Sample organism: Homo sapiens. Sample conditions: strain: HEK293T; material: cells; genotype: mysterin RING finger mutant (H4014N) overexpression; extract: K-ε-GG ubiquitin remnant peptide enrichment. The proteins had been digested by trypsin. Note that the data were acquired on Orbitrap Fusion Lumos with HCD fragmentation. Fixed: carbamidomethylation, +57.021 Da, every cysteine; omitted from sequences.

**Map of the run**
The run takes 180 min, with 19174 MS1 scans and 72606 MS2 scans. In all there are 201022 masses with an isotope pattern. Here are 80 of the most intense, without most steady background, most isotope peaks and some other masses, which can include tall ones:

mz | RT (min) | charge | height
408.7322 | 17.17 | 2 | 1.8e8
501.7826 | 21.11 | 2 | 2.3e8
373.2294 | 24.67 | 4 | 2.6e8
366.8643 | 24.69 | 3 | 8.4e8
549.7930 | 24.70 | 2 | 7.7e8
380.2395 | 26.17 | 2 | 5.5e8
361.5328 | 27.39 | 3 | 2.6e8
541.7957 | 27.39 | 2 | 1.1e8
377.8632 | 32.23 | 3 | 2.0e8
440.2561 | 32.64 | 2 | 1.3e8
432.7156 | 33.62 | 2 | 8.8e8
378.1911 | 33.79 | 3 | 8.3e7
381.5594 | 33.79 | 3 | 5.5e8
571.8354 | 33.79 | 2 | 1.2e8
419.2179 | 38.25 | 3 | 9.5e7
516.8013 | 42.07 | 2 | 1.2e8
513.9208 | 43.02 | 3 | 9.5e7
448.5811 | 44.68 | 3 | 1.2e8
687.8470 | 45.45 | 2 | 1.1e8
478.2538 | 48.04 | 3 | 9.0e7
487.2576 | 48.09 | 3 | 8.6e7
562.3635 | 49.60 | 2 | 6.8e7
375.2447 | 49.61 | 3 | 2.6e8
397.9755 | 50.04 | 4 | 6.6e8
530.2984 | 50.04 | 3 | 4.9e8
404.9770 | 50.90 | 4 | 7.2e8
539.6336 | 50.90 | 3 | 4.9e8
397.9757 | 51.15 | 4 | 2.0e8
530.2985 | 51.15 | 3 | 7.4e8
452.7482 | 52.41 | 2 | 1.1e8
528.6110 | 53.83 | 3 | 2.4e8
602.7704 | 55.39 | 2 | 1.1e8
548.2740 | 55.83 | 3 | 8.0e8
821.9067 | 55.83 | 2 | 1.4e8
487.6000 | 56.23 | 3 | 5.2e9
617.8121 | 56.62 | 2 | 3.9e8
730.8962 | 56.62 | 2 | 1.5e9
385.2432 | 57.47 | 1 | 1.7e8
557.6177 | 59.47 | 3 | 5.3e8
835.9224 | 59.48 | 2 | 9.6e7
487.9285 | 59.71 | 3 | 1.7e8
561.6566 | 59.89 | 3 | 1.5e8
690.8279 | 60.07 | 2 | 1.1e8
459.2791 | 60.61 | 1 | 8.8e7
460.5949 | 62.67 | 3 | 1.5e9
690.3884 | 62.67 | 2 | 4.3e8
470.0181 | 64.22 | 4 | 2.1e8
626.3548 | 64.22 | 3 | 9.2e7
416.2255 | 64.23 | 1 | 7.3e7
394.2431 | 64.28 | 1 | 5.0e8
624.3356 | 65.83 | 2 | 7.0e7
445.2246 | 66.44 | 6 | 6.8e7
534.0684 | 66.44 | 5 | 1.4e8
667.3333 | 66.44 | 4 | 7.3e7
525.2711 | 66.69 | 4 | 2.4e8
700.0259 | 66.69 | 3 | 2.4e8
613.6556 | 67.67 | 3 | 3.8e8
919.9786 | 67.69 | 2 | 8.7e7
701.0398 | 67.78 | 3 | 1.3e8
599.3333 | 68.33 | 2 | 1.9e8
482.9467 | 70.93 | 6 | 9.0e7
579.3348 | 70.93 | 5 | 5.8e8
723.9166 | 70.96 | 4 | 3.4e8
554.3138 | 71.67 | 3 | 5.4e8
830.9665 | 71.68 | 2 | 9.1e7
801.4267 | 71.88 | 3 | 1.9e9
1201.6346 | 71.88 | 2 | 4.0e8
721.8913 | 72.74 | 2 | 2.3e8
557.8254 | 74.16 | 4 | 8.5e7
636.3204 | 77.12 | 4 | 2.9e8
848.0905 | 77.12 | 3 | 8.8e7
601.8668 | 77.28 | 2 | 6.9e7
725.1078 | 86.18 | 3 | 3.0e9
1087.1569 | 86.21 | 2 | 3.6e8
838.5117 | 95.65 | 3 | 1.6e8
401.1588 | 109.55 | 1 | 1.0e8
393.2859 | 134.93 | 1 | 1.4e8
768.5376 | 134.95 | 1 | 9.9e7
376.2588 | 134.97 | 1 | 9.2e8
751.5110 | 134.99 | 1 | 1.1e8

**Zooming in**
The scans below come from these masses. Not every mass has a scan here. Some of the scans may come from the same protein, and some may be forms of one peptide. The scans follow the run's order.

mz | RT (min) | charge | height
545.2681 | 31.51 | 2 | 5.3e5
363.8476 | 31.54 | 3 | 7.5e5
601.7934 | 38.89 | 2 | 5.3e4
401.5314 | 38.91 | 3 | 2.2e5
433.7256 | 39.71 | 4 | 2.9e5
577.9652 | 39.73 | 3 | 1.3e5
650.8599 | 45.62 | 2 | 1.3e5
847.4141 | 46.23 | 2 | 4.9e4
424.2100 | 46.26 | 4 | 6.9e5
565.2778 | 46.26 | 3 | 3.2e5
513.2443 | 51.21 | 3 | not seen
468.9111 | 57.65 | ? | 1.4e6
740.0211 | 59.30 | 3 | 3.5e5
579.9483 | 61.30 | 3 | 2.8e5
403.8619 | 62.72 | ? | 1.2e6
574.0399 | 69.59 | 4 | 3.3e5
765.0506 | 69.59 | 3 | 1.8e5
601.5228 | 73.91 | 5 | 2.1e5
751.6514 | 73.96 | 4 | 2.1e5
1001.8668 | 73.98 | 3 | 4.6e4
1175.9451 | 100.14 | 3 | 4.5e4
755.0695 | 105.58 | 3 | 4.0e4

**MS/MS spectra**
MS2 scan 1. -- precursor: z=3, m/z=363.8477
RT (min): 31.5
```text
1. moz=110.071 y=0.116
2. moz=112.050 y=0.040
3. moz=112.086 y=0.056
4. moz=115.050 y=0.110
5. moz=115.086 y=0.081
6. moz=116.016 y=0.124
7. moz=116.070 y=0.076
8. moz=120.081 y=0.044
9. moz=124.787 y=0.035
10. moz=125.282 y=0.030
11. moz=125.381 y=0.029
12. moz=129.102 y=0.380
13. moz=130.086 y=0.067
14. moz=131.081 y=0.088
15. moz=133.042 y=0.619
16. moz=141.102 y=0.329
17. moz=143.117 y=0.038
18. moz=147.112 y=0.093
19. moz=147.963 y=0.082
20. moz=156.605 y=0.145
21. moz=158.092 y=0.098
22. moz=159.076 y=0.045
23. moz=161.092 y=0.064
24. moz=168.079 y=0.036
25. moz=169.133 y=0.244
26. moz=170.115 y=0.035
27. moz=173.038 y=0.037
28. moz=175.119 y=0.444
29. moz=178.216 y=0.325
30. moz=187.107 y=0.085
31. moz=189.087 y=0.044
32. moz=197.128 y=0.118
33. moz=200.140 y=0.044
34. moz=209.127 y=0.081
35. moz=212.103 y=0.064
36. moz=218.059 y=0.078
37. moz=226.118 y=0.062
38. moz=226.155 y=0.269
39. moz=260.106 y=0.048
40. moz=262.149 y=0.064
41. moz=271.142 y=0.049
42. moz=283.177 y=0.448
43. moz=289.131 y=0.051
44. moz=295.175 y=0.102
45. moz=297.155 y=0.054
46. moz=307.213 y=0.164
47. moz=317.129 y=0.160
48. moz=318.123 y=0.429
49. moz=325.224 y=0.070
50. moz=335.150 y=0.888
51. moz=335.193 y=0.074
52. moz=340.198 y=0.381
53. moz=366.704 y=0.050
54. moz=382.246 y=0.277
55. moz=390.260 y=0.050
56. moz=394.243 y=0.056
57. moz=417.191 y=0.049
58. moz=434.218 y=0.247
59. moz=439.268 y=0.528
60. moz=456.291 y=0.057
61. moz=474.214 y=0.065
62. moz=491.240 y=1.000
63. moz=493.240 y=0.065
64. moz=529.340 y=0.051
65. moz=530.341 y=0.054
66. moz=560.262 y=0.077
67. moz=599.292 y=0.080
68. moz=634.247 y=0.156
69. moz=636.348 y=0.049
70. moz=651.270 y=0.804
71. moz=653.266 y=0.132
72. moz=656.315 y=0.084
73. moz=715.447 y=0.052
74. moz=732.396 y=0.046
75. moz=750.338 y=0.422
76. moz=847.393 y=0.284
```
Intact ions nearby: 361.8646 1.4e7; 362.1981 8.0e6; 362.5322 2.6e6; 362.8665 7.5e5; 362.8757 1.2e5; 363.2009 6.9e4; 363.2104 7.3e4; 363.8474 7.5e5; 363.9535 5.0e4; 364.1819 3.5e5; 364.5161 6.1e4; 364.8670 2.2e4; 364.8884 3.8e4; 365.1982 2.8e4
Peaks accounted for:
112.086	imm(R-NH3)
133.042	imm(C(cam))
158.092	y1-NH3
168.079	y2++
169.133	PV-CO internal
175.119	y1
197.128	PV internal
218.059	CG internal
260.106	VC internal
317.129	VCG internal
318.123	y2-NH3
335.150	y2
340.198	b2
417.191	y3-NH3
434.218	y3
439.268	b3
474.214	y4-NH3
491.240	y4
599.292	b4
634.247	y5-NH3
651.270	y5
656.315	b5
750.338	y6
847.393	y7
Sequence: K(gg)PVCGVCR 99%
From: E3 ubiquitin-protein ligase RNF114 (RNF114, Q9Y508)

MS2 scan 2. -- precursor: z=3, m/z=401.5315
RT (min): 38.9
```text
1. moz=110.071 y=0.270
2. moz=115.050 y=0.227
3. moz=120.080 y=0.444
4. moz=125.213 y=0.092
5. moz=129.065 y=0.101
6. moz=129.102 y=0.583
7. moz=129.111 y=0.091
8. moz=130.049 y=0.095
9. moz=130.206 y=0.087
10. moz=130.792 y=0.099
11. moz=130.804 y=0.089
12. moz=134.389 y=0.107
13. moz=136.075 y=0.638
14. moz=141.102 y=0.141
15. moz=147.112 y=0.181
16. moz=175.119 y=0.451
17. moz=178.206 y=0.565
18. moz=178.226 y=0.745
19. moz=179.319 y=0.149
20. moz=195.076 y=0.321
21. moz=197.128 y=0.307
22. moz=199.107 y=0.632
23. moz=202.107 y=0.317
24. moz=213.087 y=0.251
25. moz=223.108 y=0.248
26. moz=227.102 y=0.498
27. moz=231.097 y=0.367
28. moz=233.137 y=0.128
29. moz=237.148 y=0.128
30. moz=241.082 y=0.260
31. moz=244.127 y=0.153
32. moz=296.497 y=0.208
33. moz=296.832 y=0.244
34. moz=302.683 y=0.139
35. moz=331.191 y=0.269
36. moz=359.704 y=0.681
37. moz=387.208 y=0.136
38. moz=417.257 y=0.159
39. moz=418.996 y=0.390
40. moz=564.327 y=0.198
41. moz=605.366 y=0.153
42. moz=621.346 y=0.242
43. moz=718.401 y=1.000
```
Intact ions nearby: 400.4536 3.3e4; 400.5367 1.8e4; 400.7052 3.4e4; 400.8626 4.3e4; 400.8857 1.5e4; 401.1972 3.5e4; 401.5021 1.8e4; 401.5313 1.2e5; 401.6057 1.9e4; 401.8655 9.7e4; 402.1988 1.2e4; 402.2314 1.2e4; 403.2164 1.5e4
Peaks accounted for:
120.080	imm(F)
175.119	y1
231.097	a2
241.082	b2-H2O
359.704	y5++
417.257	y2
564.327	y3
621.346	y4
718.401	y5
Sequence: EEPEPGFK(gg)R 99%
From: Glutamine--tRNA ligase (QARS1, P47897)

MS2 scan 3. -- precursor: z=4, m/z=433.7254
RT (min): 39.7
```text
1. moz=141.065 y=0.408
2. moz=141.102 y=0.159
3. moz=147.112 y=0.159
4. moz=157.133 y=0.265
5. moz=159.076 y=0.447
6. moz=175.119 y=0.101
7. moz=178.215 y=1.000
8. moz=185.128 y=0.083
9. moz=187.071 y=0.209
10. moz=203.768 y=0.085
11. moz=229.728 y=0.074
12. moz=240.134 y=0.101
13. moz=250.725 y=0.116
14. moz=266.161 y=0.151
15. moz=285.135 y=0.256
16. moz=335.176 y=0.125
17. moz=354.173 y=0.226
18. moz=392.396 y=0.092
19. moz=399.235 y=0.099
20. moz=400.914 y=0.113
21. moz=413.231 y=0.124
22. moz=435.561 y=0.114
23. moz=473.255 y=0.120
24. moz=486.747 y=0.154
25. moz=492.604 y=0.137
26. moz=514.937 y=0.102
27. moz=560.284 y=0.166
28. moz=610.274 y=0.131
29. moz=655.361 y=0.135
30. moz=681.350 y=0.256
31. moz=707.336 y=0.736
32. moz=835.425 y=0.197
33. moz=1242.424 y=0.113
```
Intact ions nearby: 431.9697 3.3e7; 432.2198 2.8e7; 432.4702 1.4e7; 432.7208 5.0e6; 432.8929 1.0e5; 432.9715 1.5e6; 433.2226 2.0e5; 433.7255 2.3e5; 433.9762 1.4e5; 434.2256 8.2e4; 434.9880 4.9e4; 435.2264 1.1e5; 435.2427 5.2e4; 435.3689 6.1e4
Peaks accounted for:
147.112	y1
159.076	a2
187.071	b2
354.173	y6++
413.231	FHK internal
486.747	y8++
560.284	y9++
610.274	y5
655.361	K(gg)FHK internal
681.350	y10++
707.336	y6
835.425	y7
Sequence: GEALK(gg)FHKPGENYK 99%
From: Glutamine--tRNA ligase (QARS1, P47897)

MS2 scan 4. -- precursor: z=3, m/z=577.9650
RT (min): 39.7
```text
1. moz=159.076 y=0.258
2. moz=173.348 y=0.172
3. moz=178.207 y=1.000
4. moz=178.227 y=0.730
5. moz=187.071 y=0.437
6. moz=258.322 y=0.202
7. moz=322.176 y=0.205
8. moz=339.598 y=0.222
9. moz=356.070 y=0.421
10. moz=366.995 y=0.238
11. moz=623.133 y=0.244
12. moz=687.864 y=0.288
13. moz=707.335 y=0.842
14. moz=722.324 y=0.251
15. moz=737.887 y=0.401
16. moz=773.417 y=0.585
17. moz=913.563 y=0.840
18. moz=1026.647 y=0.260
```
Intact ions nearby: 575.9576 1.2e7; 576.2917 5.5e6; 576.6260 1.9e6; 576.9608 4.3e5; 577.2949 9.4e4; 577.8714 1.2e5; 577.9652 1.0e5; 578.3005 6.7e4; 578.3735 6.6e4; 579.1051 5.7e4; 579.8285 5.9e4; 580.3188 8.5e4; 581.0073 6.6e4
Peaks accounted for:
159.076	a2
187.071	b2
707.335	y6
737.887	y11++
773.417	y12++
Sequence: GEALKFHK(gg)PGENYK 35%; GEALK(gg)FHKPGENYK 25%
Same sequence; the site is what is uncertain.
From: Glutamine--tRNA ligase (QARS1, P47897), if the peptide is right

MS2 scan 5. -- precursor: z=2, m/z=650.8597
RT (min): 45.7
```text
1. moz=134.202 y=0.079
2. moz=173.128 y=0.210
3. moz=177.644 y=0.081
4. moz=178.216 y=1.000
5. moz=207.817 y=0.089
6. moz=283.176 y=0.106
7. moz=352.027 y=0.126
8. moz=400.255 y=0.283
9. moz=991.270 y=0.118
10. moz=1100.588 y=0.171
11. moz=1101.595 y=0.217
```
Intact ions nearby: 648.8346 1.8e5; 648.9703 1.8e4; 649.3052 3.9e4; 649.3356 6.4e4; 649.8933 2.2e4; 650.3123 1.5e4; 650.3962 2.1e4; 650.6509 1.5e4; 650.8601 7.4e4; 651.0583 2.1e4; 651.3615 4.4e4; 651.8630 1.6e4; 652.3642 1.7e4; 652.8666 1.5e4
Peaks accounted for:
173.128	a2
283.176	PGK internal
400.255	y4
1100.588	y9
1101.595	y9 M+1
Sequence: TVTLK(gg)EDPGKV 60%
From: Glutamine--tRNA ligase (QARS1, P47897), if the peptide is right

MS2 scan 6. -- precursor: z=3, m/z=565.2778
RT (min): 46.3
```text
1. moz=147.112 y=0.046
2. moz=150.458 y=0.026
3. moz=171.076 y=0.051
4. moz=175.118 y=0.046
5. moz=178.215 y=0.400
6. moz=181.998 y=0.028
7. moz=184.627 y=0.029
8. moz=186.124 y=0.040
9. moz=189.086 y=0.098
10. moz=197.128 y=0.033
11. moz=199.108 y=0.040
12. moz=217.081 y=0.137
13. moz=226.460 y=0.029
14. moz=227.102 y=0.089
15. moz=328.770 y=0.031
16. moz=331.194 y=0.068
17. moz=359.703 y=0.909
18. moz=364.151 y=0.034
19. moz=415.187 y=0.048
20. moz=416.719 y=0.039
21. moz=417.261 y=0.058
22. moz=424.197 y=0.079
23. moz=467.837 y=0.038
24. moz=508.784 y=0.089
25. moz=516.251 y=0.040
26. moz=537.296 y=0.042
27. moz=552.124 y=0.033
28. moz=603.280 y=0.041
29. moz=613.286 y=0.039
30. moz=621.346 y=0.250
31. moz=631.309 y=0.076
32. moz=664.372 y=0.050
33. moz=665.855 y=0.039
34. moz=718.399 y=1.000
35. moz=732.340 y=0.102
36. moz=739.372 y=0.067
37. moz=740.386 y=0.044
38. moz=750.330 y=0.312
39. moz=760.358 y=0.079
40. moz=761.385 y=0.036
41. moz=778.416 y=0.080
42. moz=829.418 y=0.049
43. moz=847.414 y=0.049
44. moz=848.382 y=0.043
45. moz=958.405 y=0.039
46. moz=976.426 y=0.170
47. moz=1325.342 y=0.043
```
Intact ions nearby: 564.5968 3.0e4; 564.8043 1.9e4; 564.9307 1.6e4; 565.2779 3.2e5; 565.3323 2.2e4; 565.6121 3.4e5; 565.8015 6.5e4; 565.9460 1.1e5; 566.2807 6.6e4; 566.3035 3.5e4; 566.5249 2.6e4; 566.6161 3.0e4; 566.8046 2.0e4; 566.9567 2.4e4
Compared with scan 2, this peptide measures about 491.24 Da heavier. Recurring here: scan 2's y1, y2, y4, y5 and y5++.
Peaks accounted for:
175.118	y1
189.086	a2
199.108	EP-CO internal
217.081	b2
227.102	EP internal
359.703	y5++
364.151	b3
415.187	b7-H2O++
417.261	y2
424.197	b7++
603.280	b5-H2O
621.346	y4
718.399	y5
739.372	y11++
750.330	b6
760.358	b12++
847.414	prec++
958.405	b8-H2O
976.426	b8
Sequence: TDFKEEPEPGFK(gg)R 99%
From: Glutamine--tRNA ligase (QARS1, P47897)

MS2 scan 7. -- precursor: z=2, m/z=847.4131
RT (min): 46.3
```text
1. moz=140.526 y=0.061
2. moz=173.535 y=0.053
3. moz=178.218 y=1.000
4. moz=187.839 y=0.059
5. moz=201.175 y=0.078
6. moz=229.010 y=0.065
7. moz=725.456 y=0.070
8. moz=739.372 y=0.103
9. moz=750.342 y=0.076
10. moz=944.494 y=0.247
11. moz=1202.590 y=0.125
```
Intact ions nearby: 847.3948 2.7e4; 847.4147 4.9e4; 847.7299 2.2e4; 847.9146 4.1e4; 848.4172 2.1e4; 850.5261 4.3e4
Peaks accounted for:
739.372	y11++
750.342	b6
944.494	y7
1202.590	y9
Sequence: TDFKEEPEPGFK(gg)R 90%
From: Glutamine--tRNA ligase (QARS1, P47897)

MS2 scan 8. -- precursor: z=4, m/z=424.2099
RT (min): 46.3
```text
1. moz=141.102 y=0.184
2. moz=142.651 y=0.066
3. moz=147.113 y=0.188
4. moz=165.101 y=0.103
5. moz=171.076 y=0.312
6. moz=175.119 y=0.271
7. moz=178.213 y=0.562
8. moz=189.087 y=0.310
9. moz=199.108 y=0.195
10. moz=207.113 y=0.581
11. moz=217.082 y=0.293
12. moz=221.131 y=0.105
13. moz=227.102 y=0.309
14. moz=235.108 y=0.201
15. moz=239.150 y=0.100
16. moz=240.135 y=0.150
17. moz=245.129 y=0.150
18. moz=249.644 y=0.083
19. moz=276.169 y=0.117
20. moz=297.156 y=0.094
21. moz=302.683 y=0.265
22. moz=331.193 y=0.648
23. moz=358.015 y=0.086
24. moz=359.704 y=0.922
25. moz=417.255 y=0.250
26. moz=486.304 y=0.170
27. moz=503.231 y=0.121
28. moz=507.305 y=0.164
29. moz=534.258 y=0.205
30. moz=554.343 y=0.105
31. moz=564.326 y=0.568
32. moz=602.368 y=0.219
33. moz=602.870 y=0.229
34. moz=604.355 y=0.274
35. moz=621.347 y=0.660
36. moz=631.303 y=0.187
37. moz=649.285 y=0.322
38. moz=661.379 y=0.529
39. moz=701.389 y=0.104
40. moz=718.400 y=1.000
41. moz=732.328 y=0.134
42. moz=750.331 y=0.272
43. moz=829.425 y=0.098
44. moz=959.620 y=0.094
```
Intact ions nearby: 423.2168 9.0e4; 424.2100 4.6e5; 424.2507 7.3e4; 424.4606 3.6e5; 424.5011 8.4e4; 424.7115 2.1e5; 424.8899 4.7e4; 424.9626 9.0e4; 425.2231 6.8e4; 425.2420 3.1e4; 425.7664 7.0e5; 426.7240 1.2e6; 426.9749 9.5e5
Same neutral mass as scan 6, in a different charge state and at about the same time. Recurring here: that scan's b2, b6, y1, y2, y4, y5 and y5++.
Peaks accounted for:
175.119	y1
189.087	a2
199.108	EP-CO internal
217.082	b2
227.102	EP internal
276.169	FK internal
359.704	y5++
417.255	y2
534.258	FKEE internal
564.326	y3
621.347	y4
718.400	y5
750.331	b6
829.425	y6-H2O
Sequence: TDFKEEPEPGFK(gg)R 99%
From: Glutamine--tRNA ligase (QARS1, P47897)

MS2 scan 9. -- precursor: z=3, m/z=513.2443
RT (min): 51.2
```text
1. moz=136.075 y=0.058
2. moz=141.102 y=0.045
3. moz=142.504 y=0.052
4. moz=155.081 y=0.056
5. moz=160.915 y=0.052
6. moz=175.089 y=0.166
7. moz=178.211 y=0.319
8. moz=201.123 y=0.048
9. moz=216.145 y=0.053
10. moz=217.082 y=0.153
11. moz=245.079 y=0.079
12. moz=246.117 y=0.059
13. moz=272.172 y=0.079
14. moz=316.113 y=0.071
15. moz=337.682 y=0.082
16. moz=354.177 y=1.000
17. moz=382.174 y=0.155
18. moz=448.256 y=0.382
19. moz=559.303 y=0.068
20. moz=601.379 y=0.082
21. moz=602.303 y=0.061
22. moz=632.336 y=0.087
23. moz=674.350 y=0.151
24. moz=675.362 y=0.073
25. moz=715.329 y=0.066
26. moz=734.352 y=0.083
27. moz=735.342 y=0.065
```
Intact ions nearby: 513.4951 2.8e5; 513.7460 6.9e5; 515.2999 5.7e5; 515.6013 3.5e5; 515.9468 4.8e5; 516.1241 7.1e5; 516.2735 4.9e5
Peaks accounted for:
217.082	b2
337.682	y6++
448.256	y4
674.350	y6
735.342	b5
Sequence: TDFK(gg)EEPEPGFK 90%
From: Glutamine--tRNA ligase (QARS1, P47897)

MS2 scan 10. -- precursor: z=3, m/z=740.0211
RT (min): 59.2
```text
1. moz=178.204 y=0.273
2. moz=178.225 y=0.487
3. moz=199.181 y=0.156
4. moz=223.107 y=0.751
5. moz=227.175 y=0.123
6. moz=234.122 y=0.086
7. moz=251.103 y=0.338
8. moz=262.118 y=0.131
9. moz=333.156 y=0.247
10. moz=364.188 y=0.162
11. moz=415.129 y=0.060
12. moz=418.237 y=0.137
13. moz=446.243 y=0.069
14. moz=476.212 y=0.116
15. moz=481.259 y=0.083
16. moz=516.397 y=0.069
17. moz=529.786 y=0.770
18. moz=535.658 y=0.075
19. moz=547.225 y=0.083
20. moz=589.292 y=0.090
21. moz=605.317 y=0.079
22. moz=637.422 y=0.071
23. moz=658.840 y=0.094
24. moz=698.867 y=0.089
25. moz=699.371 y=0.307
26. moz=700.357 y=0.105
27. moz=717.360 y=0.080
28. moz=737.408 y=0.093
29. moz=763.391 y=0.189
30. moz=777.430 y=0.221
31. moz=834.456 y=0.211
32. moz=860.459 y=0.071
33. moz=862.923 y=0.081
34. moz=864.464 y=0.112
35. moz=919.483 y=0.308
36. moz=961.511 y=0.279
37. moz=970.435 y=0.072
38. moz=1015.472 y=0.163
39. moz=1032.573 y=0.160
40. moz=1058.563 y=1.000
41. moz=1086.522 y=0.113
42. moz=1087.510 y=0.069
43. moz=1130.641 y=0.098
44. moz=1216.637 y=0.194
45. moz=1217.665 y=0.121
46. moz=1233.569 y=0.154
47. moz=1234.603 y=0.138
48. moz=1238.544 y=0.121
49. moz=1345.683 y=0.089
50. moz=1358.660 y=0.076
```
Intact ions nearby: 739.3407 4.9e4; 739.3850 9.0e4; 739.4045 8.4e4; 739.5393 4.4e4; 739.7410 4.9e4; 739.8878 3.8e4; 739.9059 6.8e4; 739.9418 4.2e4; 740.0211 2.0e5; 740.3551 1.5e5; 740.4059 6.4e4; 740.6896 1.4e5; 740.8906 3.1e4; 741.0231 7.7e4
Peaks accounted for:
223.107	a2
251.103	b2
364.188	b3
476.212	SPQY internal
481.259	y7++
529.786	y8++
777.430	y5
864.464	y6
961.511	y7
1058.563	y8
1216.637	y10
1345.683	y11
Sequence: SYLMTNYESAPPSPQYK(gg)K 65%; SYLMTNYESAPPSPQYKK(gg) 25%
Same sequence; the site is what is uncertain.
From: Gamma-glutamylcyclotransferase (GGCT, O75223)

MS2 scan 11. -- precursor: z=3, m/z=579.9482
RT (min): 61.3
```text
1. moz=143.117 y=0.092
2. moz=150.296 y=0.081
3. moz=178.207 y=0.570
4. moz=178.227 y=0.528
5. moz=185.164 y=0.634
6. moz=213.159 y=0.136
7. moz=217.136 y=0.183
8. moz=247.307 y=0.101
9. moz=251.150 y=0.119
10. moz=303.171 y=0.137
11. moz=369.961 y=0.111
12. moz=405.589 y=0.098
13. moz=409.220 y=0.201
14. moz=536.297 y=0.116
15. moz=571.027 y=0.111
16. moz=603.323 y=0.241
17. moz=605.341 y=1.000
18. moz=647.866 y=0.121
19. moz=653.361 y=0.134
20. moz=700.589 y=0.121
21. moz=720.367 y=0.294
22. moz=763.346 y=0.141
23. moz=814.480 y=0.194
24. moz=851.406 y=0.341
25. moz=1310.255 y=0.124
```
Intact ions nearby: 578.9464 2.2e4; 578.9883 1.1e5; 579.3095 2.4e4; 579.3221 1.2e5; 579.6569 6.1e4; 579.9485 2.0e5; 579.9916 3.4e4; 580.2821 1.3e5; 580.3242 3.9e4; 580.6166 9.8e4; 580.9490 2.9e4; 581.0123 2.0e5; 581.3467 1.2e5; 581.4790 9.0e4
Peaks accounted for:
185.164	a2
213.159	b2
303.171	y5++
409.220	y3
605.341	y5
720.367	y6
763.346	y12++
851.406	y7
Sequence: LVMEDGK(gg)MDPVAYR 90%
From: Glutamine--tRNA ligase (QARS1, P47897)

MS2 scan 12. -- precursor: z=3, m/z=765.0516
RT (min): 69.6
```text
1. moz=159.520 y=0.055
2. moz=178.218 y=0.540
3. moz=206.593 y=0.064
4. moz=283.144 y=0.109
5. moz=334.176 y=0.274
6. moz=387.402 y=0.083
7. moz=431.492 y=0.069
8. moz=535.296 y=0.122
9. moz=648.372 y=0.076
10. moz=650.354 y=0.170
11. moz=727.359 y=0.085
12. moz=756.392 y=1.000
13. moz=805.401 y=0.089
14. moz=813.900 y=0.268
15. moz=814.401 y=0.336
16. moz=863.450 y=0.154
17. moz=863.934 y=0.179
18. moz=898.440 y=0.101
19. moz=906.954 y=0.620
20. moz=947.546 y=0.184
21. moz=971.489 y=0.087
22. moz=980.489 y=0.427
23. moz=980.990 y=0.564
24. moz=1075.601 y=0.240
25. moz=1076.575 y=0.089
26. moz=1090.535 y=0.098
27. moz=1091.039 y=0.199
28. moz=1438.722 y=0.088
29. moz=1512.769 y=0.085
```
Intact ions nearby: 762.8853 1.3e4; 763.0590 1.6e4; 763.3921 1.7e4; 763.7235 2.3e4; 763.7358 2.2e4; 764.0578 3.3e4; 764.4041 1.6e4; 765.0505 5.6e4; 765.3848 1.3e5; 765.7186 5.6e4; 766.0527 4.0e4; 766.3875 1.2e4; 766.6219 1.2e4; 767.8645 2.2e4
Peaks accounted for:
334.176	b3
535.296	y4
648.372	y5
650.354	y10++
727.359	y18+++
756.392	y12++
805.401	y13-NH3++
813.900	y13++
814.401	y13++ M+1
863.450	y14++
898.440	y15-NH3++
906.954	y15++
947.546	y7
971.489	y16-H2O++
980.489	y16++
980.990	y16++ M+1
1075.601	y8
1090.535	y18++
1091.039	y18++ M+1
Sequence: LGYFSVDPDSHQGK(gg)LVFNR 99%
From: Glutamine--tRNA ligase (QARS1, P47897)

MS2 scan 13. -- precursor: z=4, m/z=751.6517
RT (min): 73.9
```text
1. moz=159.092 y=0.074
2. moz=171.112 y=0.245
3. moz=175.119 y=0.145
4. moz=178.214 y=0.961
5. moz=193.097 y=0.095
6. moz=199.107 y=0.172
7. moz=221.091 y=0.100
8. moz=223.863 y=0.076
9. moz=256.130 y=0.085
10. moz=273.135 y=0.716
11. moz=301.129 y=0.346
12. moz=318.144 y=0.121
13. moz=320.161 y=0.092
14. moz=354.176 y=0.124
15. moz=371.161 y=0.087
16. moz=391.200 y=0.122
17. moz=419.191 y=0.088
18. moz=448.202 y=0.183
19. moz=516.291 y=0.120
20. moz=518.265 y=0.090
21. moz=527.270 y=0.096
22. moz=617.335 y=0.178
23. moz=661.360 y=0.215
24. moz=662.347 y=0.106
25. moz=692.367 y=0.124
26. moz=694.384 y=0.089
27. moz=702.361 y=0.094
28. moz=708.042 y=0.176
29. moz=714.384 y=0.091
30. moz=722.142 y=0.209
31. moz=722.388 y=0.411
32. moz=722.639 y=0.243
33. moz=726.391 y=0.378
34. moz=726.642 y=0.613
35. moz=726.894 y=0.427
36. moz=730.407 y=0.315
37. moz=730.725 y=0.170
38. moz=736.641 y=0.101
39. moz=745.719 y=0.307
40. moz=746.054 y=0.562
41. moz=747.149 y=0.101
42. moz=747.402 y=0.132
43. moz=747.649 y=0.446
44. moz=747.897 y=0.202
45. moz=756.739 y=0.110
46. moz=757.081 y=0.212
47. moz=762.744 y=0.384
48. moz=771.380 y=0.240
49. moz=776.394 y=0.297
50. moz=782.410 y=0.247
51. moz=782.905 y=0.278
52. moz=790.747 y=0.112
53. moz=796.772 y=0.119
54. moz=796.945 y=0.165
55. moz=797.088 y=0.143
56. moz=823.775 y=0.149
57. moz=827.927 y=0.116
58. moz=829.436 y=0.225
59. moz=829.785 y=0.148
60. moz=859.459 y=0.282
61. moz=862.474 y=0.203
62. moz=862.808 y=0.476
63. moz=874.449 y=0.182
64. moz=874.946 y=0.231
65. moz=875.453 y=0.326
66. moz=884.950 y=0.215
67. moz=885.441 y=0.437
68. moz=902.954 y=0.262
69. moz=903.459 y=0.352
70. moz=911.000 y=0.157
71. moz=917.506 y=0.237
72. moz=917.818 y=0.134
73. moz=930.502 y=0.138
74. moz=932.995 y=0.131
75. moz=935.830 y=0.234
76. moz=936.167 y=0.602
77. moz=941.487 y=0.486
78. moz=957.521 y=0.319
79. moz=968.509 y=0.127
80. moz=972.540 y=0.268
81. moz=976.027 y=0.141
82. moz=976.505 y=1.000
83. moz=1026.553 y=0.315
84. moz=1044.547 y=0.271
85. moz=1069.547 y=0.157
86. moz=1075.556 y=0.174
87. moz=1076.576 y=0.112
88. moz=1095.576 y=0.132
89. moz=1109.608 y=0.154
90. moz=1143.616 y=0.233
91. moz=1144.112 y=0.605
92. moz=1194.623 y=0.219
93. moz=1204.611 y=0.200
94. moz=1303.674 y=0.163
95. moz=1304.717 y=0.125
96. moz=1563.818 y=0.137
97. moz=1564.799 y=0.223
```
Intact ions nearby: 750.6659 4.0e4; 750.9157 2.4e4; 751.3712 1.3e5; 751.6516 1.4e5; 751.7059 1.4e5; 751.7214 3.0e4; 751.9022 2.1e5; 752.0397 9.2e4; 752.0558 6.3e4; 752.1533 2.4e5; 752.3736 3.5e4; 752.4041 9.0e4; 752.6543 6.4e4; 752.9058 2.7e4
Peaks accounted for:
171.112	a2
175.119	y1
199.107	b2
256.130	b3
318.144	PGY internal
320.161	GYV internal
391.200	a4
419.191	b4
516.291	y5
518.265	b5
527.270	b10++
617.335	b6
726.391	y25++++
726.642	y25++++ M+1
726.894	y25++++ M+2
730.407	y7
747.149	prec-H2O++++
747.402	prec-NH3++++
747.649	prec-NH3++++ M+1
747.897	prec-NH3++++ M+2
762.744	y19+++
796.945	y13++
829.436	y21+++
859.459	y8
862.474	y22+++
862.808	y22+++ M+1
874.946	b15-H2O++
875.453	b15-NH3++
935.830	y24+++
936.167	y24+++ M+1
972.540	y9
976.027	y16++
1026.553	y17++
1109.608	y10
1143.616	y19++
1144.112	y19++ M+1
Sequence: TPGYVVTPHTMNLLK(gg)QHLEITGGQVR 99%
From: Glutamine--tRNA ligase (QARS1, P47897)

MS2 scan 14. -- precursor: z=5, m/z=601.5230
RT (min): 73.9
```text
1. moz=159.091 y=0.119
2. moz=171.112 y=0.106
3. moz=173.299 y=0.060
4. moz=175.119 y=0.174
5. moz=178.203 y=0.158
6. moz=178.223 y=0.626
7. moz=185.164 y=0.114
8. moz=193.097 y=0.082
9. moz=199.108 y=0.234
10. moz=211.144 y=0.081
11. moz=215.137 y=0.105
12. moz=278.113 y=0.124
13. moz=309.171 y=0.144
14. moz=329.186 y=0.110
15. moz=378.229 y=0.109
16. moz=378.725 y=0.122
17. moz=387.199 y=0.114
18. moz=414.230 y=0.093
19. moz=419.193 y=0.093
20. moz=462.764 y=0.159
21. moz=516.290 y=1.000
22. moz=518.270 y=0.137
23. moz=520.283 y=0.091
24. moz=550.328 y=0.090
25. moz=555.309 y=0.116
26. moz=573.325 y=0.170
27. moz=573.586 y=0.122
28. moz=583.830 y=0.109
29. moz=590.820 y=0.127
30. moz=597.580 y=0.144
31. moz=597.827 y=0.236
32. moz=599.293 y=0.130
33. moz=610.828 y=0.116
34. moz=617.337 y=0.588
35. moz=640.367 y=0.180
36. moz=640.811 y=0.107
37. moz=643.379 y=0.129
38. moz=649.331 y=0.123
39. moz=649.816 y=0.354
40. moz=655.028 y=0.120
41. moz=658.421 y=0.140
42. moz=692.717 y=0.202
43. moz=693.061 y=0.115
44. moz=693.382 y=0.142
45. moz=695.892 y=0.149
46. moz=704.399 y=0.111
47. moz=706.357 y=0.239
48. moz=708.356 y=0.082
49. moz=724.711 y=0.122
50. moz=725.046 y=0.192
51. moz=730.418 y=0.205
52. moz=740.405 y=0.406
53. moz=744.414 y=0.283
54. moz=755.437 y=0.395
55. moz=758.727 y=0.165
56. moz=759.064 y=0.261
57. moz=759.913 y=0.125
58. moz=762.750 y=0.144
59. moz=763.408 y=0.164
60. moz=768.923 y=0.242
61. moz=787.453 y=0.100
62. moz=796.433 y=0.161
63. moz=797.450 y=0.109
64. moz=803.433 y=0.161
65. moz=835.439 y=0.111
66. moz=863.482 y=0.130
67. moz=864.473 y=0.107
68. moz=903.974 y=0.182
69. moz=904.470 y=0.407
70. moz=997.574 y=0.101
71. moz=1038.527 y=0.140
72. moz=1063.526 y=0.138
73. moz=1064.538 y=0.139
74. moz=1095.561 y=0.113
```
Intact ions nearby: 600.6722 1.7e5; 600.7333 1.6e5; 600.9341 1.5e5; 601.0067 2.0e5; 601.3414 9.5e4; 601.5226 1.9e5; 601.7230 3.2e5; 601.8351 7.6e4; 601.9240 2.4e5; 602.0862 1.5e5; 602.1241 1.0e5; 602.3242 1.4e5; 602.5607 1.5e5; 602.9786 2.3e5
Same neutral mass as scan 13, in a different charge state and at about the same time. The peaks in common include that scan's b2, b4, b5, b6, y1, y5, y7 and y19+++.
Peaks accounted for:
171.112	a2
175.119	y1
199.108	b2
309.171	y6++
329.186	ITGG internal
419.193	b4
516.290	y5
518.270	b5
555.309	y10++
610.828	y11-NH3++
617.337	b6
640.811	b12-H2O++
649.816	b12++
706.357	b13++
730.418	y7
740.405	y12++
758.727	b19+++
759.064	b19+++ M+1
762.750	y19+++
796.433	b20+++
1064.538	b18-NH3++
Sequence: TPGYVVTPHTMNLLK(gg)QHLEITGGQVR 99%
From: Glutamine--tRNA ligase (QARS1, P47897)

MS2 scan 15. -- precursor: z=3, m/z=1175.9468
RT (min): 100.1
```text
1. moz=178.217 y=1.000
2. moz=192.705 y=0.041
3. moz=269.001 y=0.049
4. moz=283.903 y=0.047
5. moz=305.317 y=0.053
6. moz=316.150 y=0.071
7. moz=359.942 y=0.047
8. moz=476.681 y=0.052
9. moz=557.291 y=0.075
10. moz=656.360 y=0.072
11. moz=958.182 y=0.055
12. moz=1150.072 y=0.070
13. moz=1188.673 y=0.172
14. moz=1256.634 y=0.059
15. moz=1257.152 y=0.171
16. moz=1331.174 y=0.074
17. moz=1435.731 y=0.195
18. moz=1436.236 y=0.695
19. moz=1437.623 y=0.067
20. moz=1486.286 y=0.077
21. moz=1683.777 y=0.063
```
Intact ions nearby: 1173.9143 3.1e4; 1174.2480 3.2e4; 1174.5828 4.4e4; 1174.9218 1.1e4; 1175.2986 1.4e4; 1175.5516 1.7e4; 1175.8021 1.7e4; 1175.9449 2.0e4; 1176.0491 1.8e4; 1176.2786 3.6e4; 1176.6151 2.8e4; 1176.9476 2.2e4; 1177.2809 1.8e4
Peaks accounted for:
316.150	b3
557.291	b5
656.360	b6
1188.673	y10
1435.731	y24++
Sequence: SLDIQVPNFPADETK(gg)GFHQVPFAPIVFIER 60%
From: Glutamine--tRNA ligase (QARS1, P47897), if the peptide is right

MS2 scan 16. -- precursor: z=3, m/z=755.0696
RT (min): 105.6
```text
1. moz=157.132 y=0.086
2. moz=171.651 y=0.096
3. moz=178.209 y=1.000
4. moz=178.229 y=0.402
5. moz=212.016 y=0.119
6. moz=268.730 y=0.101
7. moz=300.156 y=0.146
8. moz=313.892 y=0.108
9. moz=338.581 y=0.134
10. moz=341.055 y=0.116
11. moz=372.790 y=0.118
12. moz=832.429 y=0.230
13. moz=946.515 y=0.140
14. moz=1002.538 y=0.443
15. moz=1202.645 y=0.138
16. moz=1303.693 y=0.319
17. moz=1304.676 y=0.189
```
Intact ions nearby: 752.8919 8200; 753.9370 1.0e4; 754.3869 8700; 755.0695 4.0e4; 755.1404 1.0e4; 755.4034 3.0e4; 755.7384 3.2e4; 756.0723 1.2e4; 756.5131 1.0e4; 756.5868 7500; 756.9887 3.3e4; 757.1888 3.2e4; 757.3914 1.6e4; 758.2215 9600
Peaks accounted for:
300.156	ALD internal
832.429	y6
1002.538	y8
1202.645	y10
1303.693	y11
Sequence: (ac)-AALDSLSLFTSLGLSEQK(gg)AR 60%
From: Glutamine--tRNA ligase (QARS1, P47897), if the peptide is right

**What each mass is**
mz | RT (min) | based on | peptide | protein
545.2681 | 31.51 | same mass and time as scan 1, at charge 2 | K(gg)PVCGVCR | RNF114
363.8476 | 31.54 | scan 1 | K(gg)PVCGVCR | RNF114
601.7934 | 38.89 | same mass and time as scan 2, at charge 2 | EEPEPGFK(gg)R | QARS1
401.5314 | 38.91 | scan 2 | EEPEPGFK(gg)R | QARS1
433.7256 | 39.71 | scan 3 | GEALK(gg)FHKPGENYK | QARS1
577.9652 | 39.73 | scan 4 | GEALKFHK(gg)PGENYK (only a guess) | QARS1, if the peptide is right
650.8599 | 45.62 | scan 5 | TVTLK(gg)EDPGKV (uncertain) | QARS1, if the peptide is right
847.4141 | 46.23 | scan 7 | TDFKEEPEPGFK(gg)R | QARS1
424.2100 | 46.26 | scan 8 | TDFKEEPEPGFK(gg)R | QARS1
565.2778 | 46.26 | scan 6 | TDFKEEPEPGFK(gg)R | QARS1
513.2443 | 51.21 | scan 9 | TDFK(gg)EEPEPGFK | QARS1
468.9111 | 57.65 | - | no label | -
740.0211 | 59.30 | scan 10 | SYLMTNYESAPPSPQYK(gg)K (site uncertain) | GGCT
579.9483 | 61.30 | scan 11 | LVMEDGK(gg)MDPVAYR | QARS1
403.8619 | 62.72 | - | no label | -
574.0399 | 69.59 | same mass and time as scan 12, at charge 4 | LGYFSVDPDSHQGK(gg)LVFNR | QARS1
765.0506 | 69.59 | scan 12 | LGYFSVDPDSHQGK(gg)LVFNR | QARS1
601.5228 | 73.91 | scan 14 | TPGYVVTPHTMNLLK(gg)QHLEITGGQVR | QARS1
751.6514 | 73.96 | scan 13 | TPGYVVTPHTMNLLK(gg)QHLEITGGQVR | QARS1
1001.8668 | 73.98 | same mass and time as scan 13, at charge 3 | TPGYVVTPHTMNLLK(gg)QHLEITGGQVR | QARS1
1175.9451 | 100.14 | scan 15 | SLDIQVPNFPADETK(gg)GFHQVPFAPIVFIER (uncertain) | QARS1, if the peptide is right
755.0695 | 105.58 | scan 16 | (ac)-AALDSLSLFTSLGLSEQK(gg)AR (uncertain) | QARS1, if the peptide is right

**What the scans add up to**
- Scans 2, 3, 6, 7, 8, 9, 11, 12, 13 and 14: 7 peptides of Glutamine--tRNA ligase (QARS1, P47897). These scans cover residues 226-265, 406-419, 617-629 and 746-764 of its 775 residues. Scans 4, 5, 15 and 16 may belong here too.